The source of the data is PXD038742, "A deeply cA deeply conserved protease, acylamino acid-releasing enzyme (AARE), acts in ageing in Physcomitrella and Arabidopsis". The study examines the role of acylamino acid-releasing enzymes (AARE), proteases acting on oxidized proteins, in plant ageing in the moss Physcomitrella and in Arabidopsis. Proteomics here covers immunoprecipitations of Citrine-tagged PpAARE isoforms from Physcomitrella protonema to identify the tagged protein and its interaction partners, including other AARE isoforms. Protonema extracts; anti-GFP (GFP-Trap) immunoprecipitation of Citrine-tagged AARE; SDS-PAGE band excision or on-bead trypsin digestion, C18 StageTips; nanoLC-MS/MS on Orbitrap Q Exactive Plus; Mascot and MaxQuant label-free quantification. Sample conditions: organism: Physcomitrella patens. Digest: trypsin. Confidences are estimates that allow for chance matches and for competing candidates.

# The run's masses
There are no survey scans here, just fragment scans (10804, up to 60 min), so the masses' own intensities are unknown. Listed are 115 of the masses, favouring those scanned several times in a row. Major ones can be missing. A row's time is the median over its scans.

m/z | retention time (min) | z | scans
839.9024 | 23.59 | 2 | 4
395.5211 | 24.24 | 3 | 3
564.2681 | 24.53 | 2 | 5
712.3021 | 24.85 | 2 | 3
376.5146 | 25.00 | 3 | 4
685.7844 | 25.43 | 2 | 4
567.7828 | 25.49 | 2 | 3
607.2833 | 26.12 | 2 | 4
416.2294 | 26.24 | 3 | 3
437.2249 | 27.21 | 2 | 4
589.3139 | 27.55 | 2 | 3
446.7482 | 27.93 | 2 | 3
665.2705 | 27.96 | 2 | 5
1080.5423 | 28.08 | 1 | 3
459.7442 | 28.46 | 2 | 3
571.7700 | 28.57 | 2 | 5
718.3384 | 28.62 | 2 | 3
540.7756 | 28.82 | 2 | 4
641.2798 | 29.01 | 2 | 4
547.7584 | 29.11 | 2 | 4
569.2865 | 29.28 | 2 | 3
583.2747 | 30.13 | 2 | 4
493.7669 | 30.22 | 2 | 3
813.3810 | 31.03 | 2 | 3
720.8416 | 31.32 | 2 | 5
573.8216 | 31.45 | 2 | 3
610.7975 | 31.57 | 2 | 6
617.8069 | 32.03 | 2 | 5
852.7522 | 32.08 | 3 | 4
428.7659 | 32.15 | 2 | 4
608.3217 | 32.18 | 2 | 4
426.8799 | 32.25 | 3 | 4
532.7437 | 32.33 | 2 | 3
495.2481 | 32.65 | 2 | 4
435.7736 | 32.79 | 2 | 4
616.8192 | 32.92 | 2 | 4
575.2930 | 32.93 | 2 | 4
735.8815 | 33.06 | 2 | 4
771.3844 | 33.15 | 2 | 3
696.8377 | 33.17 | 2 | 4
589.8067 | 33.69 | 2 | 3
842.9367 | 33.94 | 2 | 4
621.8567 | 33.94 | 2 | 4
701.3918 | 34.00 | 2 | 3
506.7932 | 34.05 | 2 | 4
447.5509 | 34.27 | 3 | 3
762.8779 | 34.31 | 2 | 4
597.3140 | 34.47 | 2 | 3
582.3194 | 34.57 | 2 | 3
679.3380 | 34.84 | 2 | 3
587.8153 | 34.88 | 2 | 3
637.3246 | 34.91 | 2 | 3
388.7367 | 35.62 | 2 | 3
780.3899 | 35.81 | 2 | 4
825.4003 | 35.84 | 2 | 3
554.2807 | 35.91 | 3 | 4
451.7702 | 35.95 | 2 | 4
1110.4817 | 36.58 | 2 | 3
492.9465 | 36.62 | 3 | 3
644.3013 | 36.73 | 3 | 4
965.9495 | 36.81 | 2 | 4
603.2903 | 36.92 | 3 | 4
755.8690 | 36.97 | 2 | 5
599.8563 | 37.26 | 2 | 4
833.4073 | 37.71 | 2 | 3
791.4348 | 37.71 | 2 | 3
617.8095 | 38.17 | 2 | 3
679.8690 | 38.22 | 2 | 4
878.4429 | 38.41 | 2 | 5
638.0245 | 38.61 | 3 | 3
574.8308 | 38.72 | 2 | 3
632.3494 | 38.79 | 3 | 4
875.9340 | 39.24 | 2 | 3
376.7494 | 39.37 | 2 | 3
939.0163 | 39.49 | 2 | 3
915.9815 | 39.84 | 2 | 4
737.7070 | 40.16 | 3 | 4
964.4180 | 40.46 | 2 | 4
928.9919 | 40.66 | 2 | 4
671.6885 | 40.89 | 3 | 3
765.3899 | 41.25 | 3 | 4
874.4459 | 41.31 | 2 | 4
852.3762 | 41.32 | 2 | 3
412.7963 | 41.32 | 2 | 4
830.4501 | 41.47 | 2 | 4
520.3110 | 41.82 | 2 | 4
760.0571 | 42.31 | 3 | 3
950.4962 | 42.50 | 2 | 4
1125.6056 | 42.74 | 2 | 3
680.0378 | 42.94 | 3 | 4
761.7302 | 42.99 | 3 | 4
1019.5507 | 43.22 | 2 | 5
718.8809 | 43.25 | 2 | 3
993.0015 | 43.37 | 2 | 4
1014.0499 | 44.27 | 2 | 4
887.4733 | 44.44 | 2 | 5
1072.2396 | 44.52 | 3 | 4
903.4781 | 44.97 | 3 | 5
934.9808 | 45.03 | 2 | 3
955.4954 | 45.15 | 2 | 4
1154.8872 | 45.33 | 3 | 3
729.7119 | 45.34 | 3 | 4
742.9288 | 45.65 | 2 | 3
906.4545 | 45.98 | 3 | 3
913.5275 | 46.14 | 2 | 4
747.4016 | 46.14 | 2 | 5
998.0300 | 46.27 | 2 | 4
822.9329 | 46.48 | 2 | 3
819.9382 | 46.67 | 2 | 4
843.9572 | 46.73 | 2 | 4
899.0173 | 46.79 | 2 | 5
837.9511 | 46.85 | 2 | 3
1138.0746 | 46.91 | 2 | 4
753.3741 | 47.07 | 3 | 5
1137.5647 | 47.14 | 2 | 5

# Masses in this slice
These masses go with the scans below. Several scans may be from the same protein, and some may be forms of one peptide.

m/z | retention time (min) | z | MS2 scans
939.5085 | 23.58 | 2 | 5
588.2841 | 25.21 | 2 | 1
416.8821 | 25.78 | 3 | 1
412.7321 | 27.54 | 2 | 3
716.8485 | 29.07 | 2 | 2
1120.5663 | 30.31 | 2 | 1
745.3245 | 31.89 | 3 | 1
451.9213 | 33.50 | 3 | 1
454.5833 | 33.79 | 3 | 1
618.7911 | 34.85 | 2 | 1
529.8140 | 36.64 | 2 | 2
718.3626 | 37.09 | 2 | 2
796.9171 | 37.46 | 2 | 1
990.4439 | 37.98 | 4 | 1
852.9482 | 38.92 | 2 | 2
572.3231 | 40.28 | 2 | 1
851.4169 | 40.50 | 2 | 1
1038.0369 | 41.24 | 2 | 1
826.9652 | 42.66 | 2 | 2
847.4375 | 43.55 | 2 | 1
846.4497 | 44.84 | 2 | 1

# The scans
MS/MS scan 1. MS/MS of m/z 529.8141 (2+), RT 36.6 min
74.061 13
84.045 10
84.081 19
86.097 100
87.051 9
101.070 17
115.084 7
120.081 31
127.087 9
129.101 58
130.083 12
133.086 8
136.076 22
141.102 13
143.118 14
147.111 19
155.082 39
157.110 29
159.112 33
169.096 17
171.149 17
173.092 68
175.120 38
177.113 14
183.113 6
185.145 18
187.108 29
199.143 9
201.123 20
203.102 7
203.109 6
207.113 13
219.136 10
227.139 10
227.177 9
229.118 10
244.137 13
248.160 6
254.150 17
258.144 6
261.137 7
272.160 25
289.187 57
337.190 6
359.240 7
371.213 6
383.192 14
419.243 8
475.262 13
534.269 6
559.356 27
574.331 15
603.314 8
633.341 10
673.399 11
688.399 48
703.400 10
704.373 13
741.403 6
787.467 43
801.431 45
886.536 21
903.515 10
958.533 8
Identified fragments: [(74.061, "a1"), (84.045, "immonium E-H2O"), (86.097, "immonium L/I"), (155.082, "b2-H2O"), (157.110, "y1-H2O"), (173.092, "b2"), (175.120, "y1"), (254.150, "b3-H2O"), (272.160, "b3"), (359.240, "y3"), (559.356, "y5"), (688.399, "y6"), (787.467, "y7"), (886.536, "y8")]
Peptide call: TAVVESLALR, probability 99%
Probably co-isolated: SVAPAVDMLR [z=2] - b2 187.108, b3 258.144, y3 419.243, y4 534.269, y5 633.341, y6 704.373, y7 801.431

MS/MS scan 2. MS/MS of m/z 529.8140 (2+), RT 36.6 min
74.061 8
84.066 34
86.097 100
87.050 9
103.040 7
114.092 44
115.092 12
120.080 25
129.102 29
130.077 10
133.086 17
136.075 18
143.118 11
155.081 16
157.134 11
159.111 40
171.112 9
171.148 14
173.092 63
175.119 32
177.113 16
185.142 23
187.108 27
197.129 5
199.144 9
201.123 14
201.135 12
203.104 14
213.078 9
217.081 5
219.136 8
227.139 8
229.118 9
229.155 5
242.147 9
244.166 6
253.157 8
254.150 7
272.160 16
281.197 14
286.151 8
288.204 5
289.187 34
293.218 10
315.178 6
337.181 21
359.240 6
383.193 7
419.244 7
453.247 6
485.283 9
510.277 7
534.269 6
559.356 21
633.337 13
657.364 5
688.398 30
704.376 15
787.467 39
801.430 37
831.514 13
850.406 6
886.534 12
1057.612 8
Same precursor as scan 1 and at about the same time. The peaks in common include that scan's b2, b3, y1, y3, y5, y6, y7 and y8.
Identified fragments: [(74.061, "a1"), (86.097, "immonium L/I"), (155.081, "b2-H2O"), (173.092, "b2"), (175.119, "y1"), (244.166, "a3"), (254.150, "b3-H2O"), (272.160, "b3"), (288.204, "y2"), (359.240, "y3"), (559.356, "y5"), (688.398, "y6"), (787.467, "y7"), (886.534, "y8")]
Peptide call: TAVVESLALR, probability 99%
Probably co-isolated: SVAPAVDMLR [z=2] - b2 187.108, y3 419.244, y4 534.269, y5 633.337, y6 704.376, y7 801.430

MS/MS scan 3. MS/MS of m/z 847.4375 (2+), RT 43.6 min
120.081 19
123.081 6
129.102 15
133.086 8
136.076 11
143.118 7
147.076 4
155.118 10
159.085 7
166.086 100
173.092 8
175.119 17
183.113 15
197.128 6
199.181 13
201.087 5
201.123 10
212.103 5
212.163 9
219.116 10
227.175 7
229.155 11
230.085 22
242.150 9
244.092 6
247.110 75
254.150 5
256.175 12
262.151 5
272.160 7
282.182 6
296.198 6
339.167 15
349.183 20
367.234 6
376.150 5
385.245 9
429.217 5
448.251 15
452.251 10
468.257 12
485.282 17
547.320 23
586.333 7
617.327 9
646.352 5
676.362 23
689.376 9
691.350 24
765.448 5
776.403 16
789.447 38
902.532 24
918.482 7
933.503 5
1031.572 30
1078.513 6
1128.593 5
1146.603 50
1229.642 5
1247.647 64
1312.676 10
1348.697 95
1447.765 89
Identified fragments: [(175.119, "y1"), (183.113, "b2-CH4SO"), (199.181, "int IL-CO"), (201.123, "int VT"), (219.116, "a2"), (227.175, "int IL"), (247.110, "b2"), (262.151, "y2"), (282.182, "b3-CH4SO"), (349.183, "y3"), (429.217, "b4-H2O"), (448.251, "y4"), (547.320, "y5"), (676.362, "y6"), (789.447, "y7"), (902.532, "y8"), (1031.572, "y9"), (1128.593, "y10-H2O"), (1146.603, "y10"), (1229.642, "y11-H2O"), (1247.647, "y11"), (1348.697, "y12"), (1447.765, "y13")]
Peptide call: VM(+15.99)VTTDEILEVVSSR, probability 99%

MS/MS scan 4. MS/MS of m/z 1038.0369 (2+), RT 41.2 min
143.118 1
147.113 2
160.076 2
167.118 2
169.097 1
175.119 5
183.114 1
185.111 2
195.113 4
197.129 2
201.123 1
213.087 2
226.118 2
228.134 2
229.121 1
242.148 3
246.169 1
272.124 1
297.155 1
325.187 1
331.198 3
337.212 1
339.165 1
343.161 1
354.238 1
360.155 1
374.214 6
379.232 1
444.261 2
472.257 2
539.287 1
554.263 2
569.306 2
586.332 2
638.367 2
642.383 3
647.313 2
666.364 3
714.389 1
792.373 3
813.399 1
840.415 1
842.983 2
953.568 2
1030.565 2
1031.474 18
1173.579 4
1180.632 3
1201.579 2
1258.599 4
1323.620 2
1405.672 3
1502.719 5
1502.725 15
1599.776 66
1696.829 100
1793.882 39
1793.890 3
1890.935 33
Identified fragments: [(167.118, "b2-H2O"), (169.097, "int AP"), (175.119, "y1"), (195.113, "int PP"), (228.134, "int GGL"), (325.187, "int GGLP"), (374.214, "y3"), (379.232, "b4"), (472.257, "int PFGGL"), (569.306, "int PPFGGL"), (647.313, "y6"), (1031.474, "y10"), (1201.579, "y12"), (1258.599, "y13"), (1405.672, "y14"), (1502.725, "y15"), (1599.776, "y16"), (1696.829, "y17"), (1793.882, "y18"), (1890.935, "y19")]
Peptide call: LAPPPPPFGGLPGTESADQAR, probability 99%

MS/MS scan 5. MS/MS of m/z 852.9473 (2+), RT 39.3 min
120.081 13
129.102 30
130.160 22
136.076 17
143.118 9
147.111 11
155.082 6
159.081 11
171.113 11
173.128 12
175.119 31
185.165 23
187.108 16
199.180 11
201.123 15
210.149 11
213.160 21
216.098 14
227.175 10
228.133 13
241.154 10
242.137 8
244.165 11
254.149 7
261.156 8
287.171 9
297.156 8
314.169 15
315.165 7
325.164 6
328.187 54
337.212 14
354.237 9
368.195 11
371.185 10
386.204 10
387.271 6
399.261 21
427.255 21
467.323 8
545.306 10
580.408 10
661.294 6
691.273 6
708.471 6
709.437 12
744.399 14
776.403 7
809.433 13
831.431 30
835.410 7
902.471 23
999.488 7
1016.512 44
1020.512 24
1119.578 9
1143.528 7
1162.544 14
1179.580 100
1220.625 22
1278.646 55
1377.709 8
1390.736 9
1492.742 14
Identified fragments: [(120.081, "immonium F"), (129.102, "y1-H2O"), (147.111, "y1"), (187.108, "y2-NH3"), (216.098, "b3"), (261.156, "y3"), (287.171, "a4"), (297.156, "b4-H2O"), (315.165, "b4"), (368.195, "b5-H2O"), (386.204, "b5"), (545.306, "y6"), (744.399, "y8"), (809.433, "y17(2+)"), (1020.512, "y10"), (1119.578, "y11"), (1220.625, "y12"), (1390.736, "y14")]
Peptide call: SAGVAVTVFEAQNAVGGK, probability 99%
Probably co-isolated: VLDVVYNASNNELVR [z=2] - y1 175.119, b2 213.160, b3 328.187, y3 387.271, b4 427.255, y7 831.431, y8 902.471, y9 1016.512, y10 1179.580, y11 1278.646, y12 1377.709, y13 1492.742

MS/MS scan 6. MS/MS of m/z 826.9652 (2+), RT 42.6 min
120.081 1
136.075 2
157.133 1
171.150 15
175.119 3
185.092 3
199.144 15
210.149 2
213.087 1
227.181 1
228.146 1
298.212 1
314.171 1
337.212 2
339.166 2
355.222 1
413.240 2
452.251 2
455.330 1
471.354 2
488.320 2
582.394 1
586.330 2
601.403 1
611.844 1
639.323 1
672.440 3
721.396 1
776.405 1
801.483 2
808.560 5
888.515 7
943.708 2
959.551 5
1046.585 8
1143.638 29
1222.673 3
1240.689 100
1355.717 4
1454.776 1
Identified fragments: [(171.150, "a2"), (175.119, "y1"), (185.092, "int PS"), (199.144, "b2"), (213.087, "int DP"), (298.212, "b3"), (314.171, "int VVD"), (413.240, "b4"), (488.320, "y4"), (601.403, "y5"), (611.844, "y12-H2O(2+)"), (672.440, "y6"), (801.483, "y7"), (888.515, "y8"), (959.551, "y9"), (1046.585, "y10"), (1143.638, "y11"), (1222.673, "y12-H2O"), (1240.689, "y12"), (1355.717, "y13"), (1454.776, "y14")]
Peptide call: VVVDPPSASEAISILR, probability 99%

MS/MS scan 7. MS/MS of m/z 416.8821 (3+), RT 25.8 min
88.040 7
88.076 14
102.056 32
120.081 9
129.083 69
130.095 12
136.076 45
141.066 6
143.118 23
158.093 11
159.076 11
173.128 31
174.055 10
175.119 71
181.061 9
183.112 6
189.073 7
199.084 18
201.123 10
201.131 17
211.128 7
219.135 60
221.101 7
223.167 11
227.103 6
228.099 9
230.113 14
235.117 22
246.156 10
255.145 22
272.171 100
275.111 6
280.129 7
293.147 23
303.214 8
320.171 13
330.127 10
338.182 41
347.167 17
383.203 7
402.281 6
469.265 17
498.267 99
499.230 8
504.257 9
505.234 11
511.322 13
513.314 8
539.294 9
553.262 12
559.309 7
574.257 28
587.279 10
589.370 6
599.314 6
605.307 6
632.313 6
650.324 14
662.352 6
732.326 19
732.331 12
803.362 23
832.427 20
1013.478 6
Identified fragments: [(102.056, "immonium E"), (158.093, "y1-NH3"), (173.128, "a2"), (175.119, "y1"), (183.112, "b2-H2O"), (201.123, "b2"), (255.145, "y2-NH3"), (272.171, "y2"), (320.171, "b3-H2O"), (338.182, "b3"), (383.203, "y3-H2O"), (498.267, "y4"), (504.257, "b5-H2O"), (599.314, "y5"), (632.313, "b6-H2O"), (650.324, "b6")]
Peptide call: SLHPSQTPEPR, probability 99%

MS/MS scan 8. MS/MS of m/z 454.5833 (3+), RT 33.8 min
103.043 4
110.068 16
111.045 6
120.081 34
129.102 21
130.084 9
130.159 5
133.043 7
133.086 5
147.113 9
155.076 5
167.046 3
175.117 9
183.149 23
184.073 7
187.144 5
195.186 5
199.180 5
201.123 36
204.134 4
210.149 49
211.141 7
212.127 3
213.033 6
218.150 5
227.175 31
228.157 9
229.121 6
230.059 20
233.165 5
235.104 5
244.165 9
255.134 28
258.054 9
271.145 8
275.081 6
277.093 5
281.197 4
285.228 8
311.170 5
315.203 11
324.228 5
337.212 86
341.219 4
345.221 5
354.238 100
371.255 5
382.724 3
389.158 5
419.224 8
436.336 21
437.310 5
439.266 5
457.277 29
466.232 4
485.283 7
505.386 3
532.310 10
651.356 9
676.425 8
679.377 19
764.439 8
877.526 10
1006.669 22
Identified fragments: [(129.102, "y1-H2O"), (130.084, "y1-NH3"), (133.043, "a1"), (147.113, "y1"), (204.134, "y2"), (258.054, "b2-NH3"), (275.081, "b2"), (382.724, "y8(2+)"), (439.266, "y9(2+)"), (457.277, "y5"), (651.356, "y7"), (764.439, "y8"), (877.526, "y9")]
Peptide call: C(+57.02)NPILIGHPGVGK, probability 90%

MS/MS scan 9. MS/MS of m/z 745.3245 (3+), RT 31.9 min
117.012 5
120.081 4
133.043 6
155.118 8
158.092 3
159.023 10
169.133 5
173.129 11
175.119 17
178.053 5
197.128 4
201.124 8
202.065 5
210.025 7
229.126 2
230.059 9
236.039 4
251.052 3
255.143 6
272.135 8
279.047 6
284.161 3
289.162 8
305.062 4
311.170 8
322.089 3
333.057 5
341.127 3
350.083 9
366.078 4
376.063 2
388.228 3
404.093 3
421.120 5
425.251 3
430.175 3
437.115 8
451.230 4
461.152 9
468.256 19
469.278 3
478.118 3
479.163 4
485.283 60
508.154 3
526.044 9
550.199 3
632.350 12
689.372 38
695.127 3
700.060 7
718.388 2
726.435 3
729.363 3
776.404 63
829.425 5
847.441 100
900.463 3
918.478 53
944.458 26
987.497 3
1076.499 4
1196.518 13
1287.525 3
Identified fragments: no ion series assigned
Peptide call: no confident match

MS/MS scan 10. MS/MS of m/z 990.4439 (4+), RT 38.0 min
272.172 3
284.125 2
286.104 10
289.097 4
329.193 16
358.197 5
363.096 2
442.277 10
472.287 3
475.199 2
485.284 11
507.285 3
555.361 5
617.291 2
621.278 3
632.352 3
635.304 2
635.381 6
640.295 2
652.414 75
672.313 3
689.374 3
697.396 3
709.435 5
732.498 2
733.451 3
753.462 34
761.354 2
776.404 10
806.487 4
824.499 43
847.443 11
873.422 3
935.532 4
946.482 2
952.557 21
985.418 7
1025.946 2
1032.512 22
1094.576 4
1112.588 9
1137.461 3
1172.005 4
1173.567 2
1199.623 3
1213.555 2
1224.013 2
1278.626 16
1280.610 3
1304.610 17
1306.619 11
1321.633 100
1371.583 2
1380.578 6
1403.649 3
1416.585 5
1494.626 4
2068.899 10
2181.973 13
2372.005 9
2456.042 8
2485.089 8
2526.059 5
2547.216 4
Identified fragments: [(272.172, "y2"), (286.104, "b3-H2O"), (289.097, "int C(+57.02)Q"), (329.193, "y3"), (363.096, "int C(+57.02)DS"), (442.277, "y4"), (555.361, "y5"), (635.381, "y6-NH3"), (640.295, "b7-H2O"), (652.414, "y6"), (753.462, "y7"), (806.487, "y8-H2O"), (824.499, "y8"), (935.532, "y9-NH3"), (952.557, "y9"), (985.418, "b10-H2O"), (1094.576, "y10-H2O"), (1112.588, "y10"), (1199.623, "y11"), (1380.578, "b26(2+)"), (2372.005, "b23"), (2485.089, "b24")]
Peptide call: DSTPASVSEEKSGGDDVEEHTDVLC(+57.02)DSC(+57.02)QATPIIGPR, probability 90%

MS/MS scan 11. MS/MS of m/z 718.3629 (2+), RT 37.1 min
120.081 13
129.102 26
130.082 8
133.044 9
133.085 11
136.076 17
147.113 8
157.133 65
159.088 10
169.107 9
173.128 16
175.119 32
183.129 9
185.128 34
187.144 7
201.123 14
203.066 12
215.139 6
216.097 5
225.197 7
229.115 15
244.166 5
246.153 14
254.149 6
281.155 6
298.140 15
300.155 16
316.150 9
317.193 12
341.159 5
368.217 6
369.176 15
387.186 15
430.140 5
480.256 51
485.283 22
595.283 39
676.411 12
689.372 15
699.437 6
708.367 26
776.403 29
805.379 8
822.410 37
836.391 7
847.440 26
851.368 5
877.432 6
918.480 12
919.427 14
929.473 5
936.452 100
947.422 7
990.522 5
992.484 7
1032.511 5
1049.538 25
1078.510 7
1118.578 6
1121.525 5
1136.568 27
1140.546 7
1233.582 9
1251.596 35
Identified fragments: [(136.076, "immonium Y"), (157.133, "a2"), (173.128, "int SL-CO"), (175.119, "y1"), (185.128, "b2"), (201.123, "int SL"), (203.066, "int DS"), (246.153, "y2"), (298.140, "int LDS-H2O"), (300.155, "b3"), (316.150, "int LDS"), (317.193, "y3"), (369.176, "b4-H2O"), (387.186, "b4"), (480.256, "y4"), (595.283, "y5"), (708.367, "y6"), (805.379, "y7-NH3"), (822.410, "y7"), (919.427, "y8-NH3"), (936.452, "y8"), (1032.511, "y9-NH3"), (1049.538, "y9"), (1136.568, "y10"), (1233.582, "y11-H2O"), (1251.596, "y11")]
Peptide call: ALDSLNNLDYAAR, probability 99%

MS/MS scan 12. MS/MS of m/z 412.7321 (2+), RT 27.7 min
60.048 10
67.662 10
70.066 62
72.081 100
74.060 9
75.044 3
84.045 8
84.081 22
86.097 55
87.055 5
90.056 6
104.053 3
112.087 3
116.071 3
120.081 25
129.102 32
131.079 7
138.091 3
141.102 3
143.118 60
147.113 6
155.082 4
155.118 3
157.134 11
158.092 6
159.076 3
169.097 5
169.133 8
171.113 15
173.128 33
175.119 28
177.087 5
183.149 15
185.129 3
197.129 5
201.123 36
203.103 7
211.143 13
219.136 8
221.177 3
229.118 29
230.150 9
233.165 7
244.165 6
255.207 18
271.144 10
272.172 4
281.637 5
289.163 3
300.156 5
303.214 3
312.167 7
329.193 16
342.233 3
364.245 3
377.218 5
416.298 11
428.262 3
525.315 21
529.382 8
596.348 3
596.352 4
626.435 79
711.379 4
Identified fragments: [(70.066, "immonium P"), (72.081, "immonium V"), (86.097, "immonium L/I"), (112.087, "immonium R-NH3"), (158.092, "y1-NH3"), (175.119, "y1"), (201.123, "a2"), (229.118, "b2"), (272.172, "y2"), (300.156, "b3"), (525.315, "y5"), (596.352, "y6"), (711.379, "y7")]
Peptide call: LDAGPVPR, probability 45%

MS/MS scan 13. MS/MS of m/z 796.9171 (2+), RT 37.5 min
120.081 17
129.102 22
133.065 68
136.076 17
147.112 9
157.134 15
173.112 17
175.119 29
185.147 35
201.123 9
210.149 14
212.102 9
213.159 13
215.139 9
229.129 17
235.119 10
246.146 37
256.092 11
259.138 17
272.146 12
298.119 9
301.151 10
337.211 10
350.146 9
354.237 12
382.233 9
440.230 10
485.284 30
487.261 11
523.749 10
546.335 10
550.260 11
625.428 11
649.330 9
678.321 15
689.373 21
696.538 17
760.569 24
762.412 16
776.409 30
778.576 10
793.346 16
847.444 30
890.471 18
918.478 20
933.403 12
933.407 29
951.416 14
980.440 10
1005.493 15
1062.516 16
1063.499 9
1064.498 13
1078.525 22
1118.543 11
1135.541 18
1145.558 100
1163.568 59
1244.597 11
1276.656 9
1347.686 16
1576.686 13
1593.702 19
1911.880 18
Identified fragments: [(213.159, "b2"), (246.146, "y2"), (350.146, "int PHD"), (550.260, "int PHDSI"), (649.330, "b6"), (678.321, "int PHDSIQ"), (762.412, "b7"), (890.471, "b8"), (1005.493, "b9"), (1062.516, "b10"), (1145.558, "b11-H2O"), (1163.568, "b11"), (1276.656, "b12"), (1347.686, "b13")]
Peptide call: VLPHDSIQDGTLALN, probability 99%

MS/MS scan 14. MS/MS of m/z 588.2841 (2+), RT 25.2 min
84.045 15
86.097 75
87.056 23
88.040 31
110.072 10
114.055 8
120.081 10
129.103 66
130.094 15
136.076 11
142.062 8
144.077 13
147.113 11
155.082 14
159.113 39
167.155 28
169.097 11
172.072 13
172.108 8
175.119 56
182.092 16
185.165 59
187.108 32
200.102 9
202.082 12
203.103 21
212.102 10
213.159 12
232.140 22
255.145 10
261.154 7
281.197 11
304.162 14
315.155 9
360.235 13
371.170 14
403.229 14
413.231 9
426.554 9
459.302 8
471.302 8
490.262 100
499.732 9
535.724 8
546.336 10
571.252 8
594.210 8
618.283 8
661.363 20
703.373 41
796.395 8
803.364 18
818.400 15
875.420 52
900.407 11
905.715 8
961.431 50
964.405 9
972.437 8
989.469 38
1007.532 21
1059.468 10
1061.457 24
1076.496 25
Identified fragments: [(84.045, "immonium E-H2O"), (87.056, "immonium N"), (88.040, "immonium D"), (159.113, "a2"), (169.097, "b2-H2O"), (175.119, "y1"), (187.108, "b2"), (304.162, "y2"), (403.229, "y3"), (490.262, "y4"), (703.373, "y6"), (818.400, "y7"), (875.420, "y8"), (972.437, "y9-NH3"), (989.469, "y9"), (1059.468, "y10-NH3"), (1076.496, "y10")]
Peptide call: VSNGDNVSVER, probability 99%

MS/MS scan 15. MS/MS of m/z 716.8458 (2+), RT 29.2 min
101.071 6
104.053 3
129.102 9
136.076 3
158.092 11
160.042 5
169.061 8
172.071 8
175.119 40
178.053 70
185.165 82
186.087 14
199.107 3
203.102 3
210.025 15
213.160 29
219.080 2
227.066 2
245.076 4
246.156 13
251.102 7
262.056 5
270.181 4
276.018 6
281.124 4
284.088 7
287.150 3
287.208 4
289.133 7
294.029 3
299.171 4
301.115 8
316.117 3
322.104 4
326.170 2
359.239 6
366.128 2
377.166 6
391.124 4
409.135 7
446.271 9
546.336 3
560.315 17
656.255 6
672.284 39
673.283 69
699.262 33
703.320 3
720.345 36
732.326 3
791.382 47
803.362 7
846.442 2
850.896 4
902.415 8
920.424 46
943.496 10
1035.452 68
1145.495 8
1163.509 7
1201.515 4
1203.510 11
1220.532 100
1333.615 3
Identified fragments: [(101.071, "immonium Q"), (158.092, "y1-NH3"), (175.119, "y1"), (185.165, "a2"), (186.087, "int GQ"), (213.160, "b2"), (227.066, "int DE-H2O"), (245.076, "int DE"), (246.156, "y2"), (270.181, "b3"), (299.171, "int IGQ"), (301.115, "int GQD"), (359.239, "y3"), (446.271, "y4"), (560.315, "y5"), (703.320, "y6-NH3"), (720.345, "y6"), (791.382, "y7"), (902.415, "y8-H2O"), (920.424, "y8"), (1035.452, "y9"), (1145.495, "y10-H2O"), (1163.509, "y10"), (1203.510, "y11-NH3"), (1220.532, "y11"), (1333.615, "y12")]
Peptide call: VIGQDEAC(+57.02)NSIAR, probability 99%

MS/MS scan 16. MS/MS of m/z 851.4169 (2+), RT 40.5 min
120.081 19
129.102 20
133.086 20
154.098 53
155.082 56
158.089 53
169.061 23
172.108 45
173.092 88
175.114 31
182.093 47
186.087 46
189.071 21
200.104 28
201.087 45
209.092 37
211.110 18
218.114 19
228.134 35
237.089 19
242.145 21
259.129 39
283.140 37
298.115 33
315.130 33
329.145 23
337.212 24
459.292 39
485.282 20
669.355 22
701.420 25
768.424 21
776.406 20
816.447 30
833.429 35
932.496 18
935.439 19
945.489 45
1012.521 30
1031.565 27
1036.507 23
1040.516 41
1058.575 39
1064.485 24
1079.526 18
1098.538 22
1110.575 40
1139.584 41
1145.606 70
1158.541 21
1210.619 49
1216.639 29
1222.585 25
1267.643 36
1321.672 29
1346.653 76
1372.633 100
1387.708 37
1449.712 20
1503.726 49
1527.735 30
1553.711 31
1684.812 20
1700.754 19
Identified fragments: [(129.102, "y1-H2O"), (169.061, "b2-NH3"), (186.087, "b2"), (315.130, "b3"), (459.292, "y4"), (701.420, "y6"), (816.447, "y7"), (945.489, "y8"), (1058.575, "y9"), (1145.606, "y10"), (1216.639, "y11"), (1387.708, "y13")]
Peptide call: NAEGNASLEDLEAQLK, probability 99%

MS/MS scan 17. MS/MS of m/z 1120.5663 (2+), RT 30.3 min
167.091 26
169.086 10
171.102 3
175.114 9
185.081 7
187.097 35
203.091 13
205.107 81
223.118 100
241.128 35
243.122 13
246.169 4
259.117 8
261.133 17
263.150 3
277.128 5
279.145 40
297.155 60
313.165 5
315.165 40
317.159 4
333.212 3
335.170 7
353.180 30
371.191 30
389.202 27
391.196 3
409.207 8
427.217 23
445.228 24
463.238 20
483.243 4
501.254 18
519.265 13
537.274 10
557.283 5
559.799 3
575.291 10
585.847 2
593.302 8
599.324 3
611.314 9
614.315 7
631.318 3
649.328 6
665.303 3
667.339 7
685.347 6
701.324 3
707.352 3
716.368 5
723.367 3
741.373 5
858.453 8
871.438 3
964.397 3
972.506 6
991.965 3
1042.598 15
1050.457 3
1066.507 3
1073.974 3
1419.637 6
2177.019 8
Identified fragments: no ion series assigned
Peptide call: unassigned

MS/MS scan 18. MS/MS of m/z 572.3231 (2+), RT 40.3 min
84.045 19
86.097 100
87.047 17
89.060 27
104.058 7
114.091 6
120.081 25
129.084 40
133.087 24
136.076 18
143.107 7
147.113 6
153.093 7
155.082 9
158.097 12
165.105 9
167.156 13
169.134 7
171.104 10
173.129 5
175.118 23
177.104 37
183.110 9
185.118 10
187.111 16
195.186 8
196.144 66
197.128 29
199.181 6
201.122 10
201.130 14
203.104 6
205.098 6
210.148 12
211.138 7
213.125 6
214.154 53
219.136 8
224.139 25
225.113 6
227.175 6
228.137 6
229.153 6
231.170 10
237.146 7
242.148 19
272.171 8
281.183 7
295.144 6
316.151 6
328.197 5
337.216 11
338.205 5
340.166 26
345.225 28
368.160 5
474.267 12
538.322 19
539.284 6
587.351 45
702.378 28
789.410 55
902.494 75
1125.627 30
Identified fragments: [(84.045, "immonium E-H2O"), (86.097, "immonium L/I"), (173.129, "int LS-CO"), (175.118, "y1"), (199.181, "int IL-CO"), (201.122, "int LS"), (214.154, "a2"), (224.139, "b2-H2O"), (227.175, "int IL"), (242.148, "b2"), (316.151, "int LSD"), (328.197, "y3-NH3"), (338.205, "b3-NH3"), (345.225, "y3"), (474.267, "y4"), (539.284, "b5-H2O"), (587.351, "y5"), (702.378, "y6"), (789.410, "y7"), (902.494, "y8")]
Peptide call: QILSDLEGLR, probability 99%

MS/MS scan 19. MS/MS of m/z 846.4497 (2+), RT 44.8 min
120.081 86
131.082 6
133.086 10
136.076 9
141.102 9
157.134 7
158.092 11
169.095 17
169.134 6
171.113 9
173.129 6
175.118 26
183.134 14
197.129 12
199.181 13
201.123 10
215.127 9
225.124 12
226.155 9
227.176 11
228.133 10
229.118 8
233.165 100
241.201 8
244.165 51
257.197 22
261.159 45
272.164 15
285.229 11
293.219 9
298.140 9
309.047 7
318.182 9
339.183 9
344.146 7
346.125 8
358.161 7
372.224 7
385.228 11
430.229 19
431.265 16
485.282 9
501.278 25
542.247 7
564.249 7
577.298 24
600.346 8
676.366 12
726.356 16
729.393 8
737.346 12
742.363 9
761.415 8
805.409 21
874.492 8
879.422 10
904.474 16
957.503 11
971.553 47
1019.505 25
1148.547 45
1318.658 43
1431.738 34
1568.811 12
Identified fragments: [(120.081, "immonium F"), (171.113, "int LG"), (199.181, "int IL-CO"), (201.123, "int VE-CO"), (226.155, "y2-H2O"), (227.176, "int IL"), (229.118, "int VE"), (233.165, "a2"), (244.165, "y2"), (261.159, "b2"), (344.146, "int EDV"), (358.161, "int IED"), (430.229, "y4"), (431.265, "b4"), (577.298, "y5"), (676.366, "y6"), (805.409, "y7"), (904.474, "y8"), (1019.505, "y9"), (1148.547, "y10"), (1318.658, "y12"), (1431.738, "y13")]
Peptide call: FILGIEDVEVFGEPK, probability 99%

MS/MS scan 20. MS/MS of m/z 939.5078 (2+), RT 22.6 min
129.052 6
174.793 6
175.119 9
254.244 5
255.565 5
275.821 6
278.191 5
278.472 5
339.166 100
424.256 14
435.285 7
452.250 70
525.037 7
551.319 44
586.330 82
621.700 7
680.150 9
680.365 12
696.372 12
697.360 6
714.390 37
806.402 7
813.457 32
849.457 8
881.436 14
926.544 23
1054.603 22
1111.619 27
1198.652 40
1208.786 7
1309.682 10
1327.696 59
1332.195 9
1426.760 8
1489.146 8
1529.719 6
Identified fragments: no ion series assigned
Peptide call: no reliable match

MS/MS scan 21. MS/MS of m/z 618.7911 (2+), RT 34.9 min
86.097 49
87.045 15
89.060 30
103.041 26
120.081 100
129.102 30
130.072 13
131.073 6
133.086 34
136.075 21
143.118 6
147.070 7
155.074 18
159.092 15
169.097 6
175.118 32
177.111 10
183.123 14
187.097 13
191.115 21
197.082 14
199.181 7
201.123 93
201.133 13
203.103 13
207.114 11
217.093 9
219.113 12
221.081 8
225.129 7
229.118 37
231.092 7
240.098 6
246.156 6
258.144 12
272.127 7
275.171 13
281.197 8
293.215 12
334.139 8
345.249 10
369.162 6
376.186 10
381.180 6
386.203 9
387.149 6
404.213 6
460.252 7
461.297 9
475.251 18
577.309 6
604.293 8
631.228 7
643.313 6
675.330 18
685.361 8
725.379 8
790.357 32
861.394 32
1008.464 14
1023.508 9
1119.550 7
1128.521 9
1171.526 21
Identified fragments: [(86.097, "immonium L/I"), (120.081, "immonium F"), (129.102, "y1-H2O"), (201.123, "a2"), (219.113, "int FA"), (229.118, "b2"), (258.144, "y2-NH3"), (275.171, "y2"), (334.139, "int FAD"), (376.186, "b3"), (386.203, "y3-H2O"), (387.149, "int ADAE"), (404.213, "y3"), (475.251, "y4"), (604.293, "y5"), (675.330, "y6"), (790.357, "y7"), (861.394, "y8"), (1008.464, "y9")]
Peptide call: DLFADAEAEQK, probability 99%

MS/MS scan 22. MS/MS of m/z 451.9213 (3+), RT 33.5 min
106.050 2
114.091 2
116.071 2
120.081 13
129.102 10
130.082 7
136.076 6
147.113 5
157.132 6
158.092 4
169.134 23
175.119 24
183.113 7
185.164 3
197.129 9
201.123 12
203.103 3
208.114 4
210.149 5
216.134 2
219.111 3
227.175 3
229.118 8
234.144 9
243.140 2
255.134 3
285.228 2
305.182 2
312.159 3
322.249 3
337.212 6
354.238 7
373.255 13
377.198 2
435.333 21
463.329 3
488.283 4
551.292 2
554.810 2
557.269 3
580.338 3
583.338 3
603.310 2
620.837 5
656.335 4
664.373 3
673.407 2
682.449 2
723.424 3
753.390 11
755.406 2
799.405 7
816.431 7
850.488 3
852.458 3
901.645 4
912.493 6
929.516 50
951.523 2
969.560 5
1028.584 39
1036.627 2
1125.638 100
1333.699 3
Identified fragments: [(158.092, "y1-NH3"), (169.134, "int PV-CO"), (175.119, "y1"), (197.129, "int PV"), (201.123, "a2"), (229.118, "b2"), (373.255, "y3"), (488.283, "y4"), (554.810, "y10-NH3(2+)"), (603.310, "y5"), (620.837, "y11(2+)"), (799.405, "y7-NH3"), (816.431, "y7"), (912.493, "y8-NH3"), (929.516, "y8"), (1028.584, "y9"), (1125.638, "y10")]
Peptide call: IDPVIGRDDVVR, probability 99%

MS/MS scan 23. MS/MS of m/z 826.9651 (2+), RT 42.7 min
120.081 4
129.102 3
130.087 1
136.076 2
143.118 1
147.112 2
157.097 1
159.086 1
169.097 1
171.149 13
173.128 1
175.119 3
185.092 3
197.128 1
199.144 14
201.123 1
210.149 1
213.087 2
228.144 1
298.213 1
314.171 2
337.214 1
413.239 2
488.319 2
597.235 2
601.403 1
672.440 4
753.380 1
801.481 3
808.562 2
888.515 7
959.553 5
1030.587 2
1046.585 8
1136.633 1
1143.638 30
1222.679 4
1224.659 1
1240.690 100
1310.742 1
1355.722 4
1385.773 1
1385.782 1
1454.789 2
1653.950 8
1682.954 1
The same precursor as scan 6 and at about the same time. The peaks in common include that scan's y7, y8, y9, y10, y11, y12, y13 and y14.
Identified fragments: [(157.097, "int PS-CO"), (171.149, "a2"), (173.128, "int IS-CO"), (175.119, "y1"), (185.092, "int PS"), (199.144, "b2"), (201.123, "int IS"), (213.087, "int DP"), (298.213, "b3"), (314.171, "int VVD"), (413.239, "b4"), (488.319, "y4"), (601.403, "y5"), (672.440, "y6"), (801.481, "y7"), (888.515, "y8"), (959.553, "y9"), (1046.585, "y10"), (1143.638, "y11"), (1222.679, "y12-H2O"), (1240.690, "y12"), (1355.722, "y13"), (1454.789, "y14")]
Peptide call: VVVDPPSASEAISILR, probability 99%

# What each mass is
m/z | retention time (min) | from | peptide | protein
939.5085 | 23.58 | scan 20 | unlabelled | -
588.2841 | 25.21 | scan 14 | VSNGDNVSVER | Vesicle-fusing ATPase (A0A2K1L298)
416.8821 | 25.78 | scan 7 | SLHPSQTPEPR | UVR domain-containing protein (A0A2K1JQ70)
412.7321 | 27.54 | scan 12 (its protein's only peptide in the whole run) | LDAGPVPR (only a guess) | WRKY domain-containing protein (A0A7I4EMM3), if the peptide is right (rests on one peptide)
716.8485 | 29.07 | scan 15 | VIGQDEAC(+57.02)NSIAR | UVR domain-containing protein (A0A2K1JQ70)
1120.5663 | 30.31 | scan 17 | unlabelled | -
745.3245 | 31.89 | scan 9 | unlabelled | -
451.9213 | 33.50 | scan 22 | IDPVIGRDDVVR | UVR domain-containing protein (A0A2K1JQ70)
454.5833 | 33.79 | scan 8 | C(+57.02)NPILIGHPGVGK | UVR domain-containing protein (A0A2K1JQ70)
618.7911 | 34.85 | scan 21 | DLFADAEAEQK | Vesicle-fusing ATPase (A0A2K1L298)
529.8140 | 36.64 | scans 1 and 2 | TAVVESLALR | UVR domain-containing protein (A0A2K1JQ70)
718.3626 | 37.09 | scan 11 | ALDSLNNLDYAAR | Uncharacterized protein (A9T876)
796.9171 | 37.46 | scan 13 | VLPHDSIQDGTLALN | Vesicle-fusing ATPase (A0A2K1L298)
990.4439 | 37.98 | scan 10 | DSTPASVSEEKSGGDDVEEHTDVLC(+57.02)DSC(+57.02)QATPIIGPR | UVR domain-containing protein (A0A2K1JQ70)
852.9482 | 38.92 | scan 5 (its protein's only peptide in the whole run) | SAGVAVTVFEAQNAVGGK | Protoporphyrinogen oxidase (A0A2K1L6T5) (rests on one peptide)
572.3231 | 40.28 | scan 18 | QILSDLEGLR | UVR domain-containing protein (A0A2K1JQ70)
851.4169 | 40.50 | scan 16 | NAEGNASLEDLEAQLK | UVR domain-containing protein (A0A2K1JQ70)
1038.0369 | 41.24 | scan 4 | LAPPPPPFGGLPGTESADQAR | Uncharacterized protein (A9T876)
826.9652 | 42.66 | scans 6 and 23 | VVVDPPSASEAISILR | UVR domain-containing protein (A0A2K1JQ70)
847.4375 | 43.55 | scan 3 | VM(+15.99)VTTDEILEVVSSR | UVR domain-containing protein (A0A2K1JQ70)
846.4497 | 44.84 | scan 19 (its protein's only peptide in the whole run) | FILGIEDVEVFGEPK | rps1 (rests on one peptide)

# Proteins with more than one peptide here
- Scans 1, 2, 3, 6, 7, 8, 10, 15, 16, 18, 22 and 23: 10 peptides of UVR domain-containing protein (LOC112289828, A0A2K1JQ70, Physcomitrium patens). These scans cover residues 392-403, 415-437, 552-567, 659-668, 702-738, 835-850, 869-883, 910-922 and 1200-1210 of its 1218 residues.
- Scans 4 and 11: 2 peptides of Uncharacterized protein (LOC112290888, A9T876, Physcomitrium patens). These scans cover residues 83-103 and 186-198 of its 223 residues.
- Scans 13, 14 and 21: 3 peptides of Vesicle-fusing ATPase (LOC112278922, A0A2K1L298, Physcomitrium patens). These scans cover residues 56-70, 79-89 and 299-309 of its 742 residues.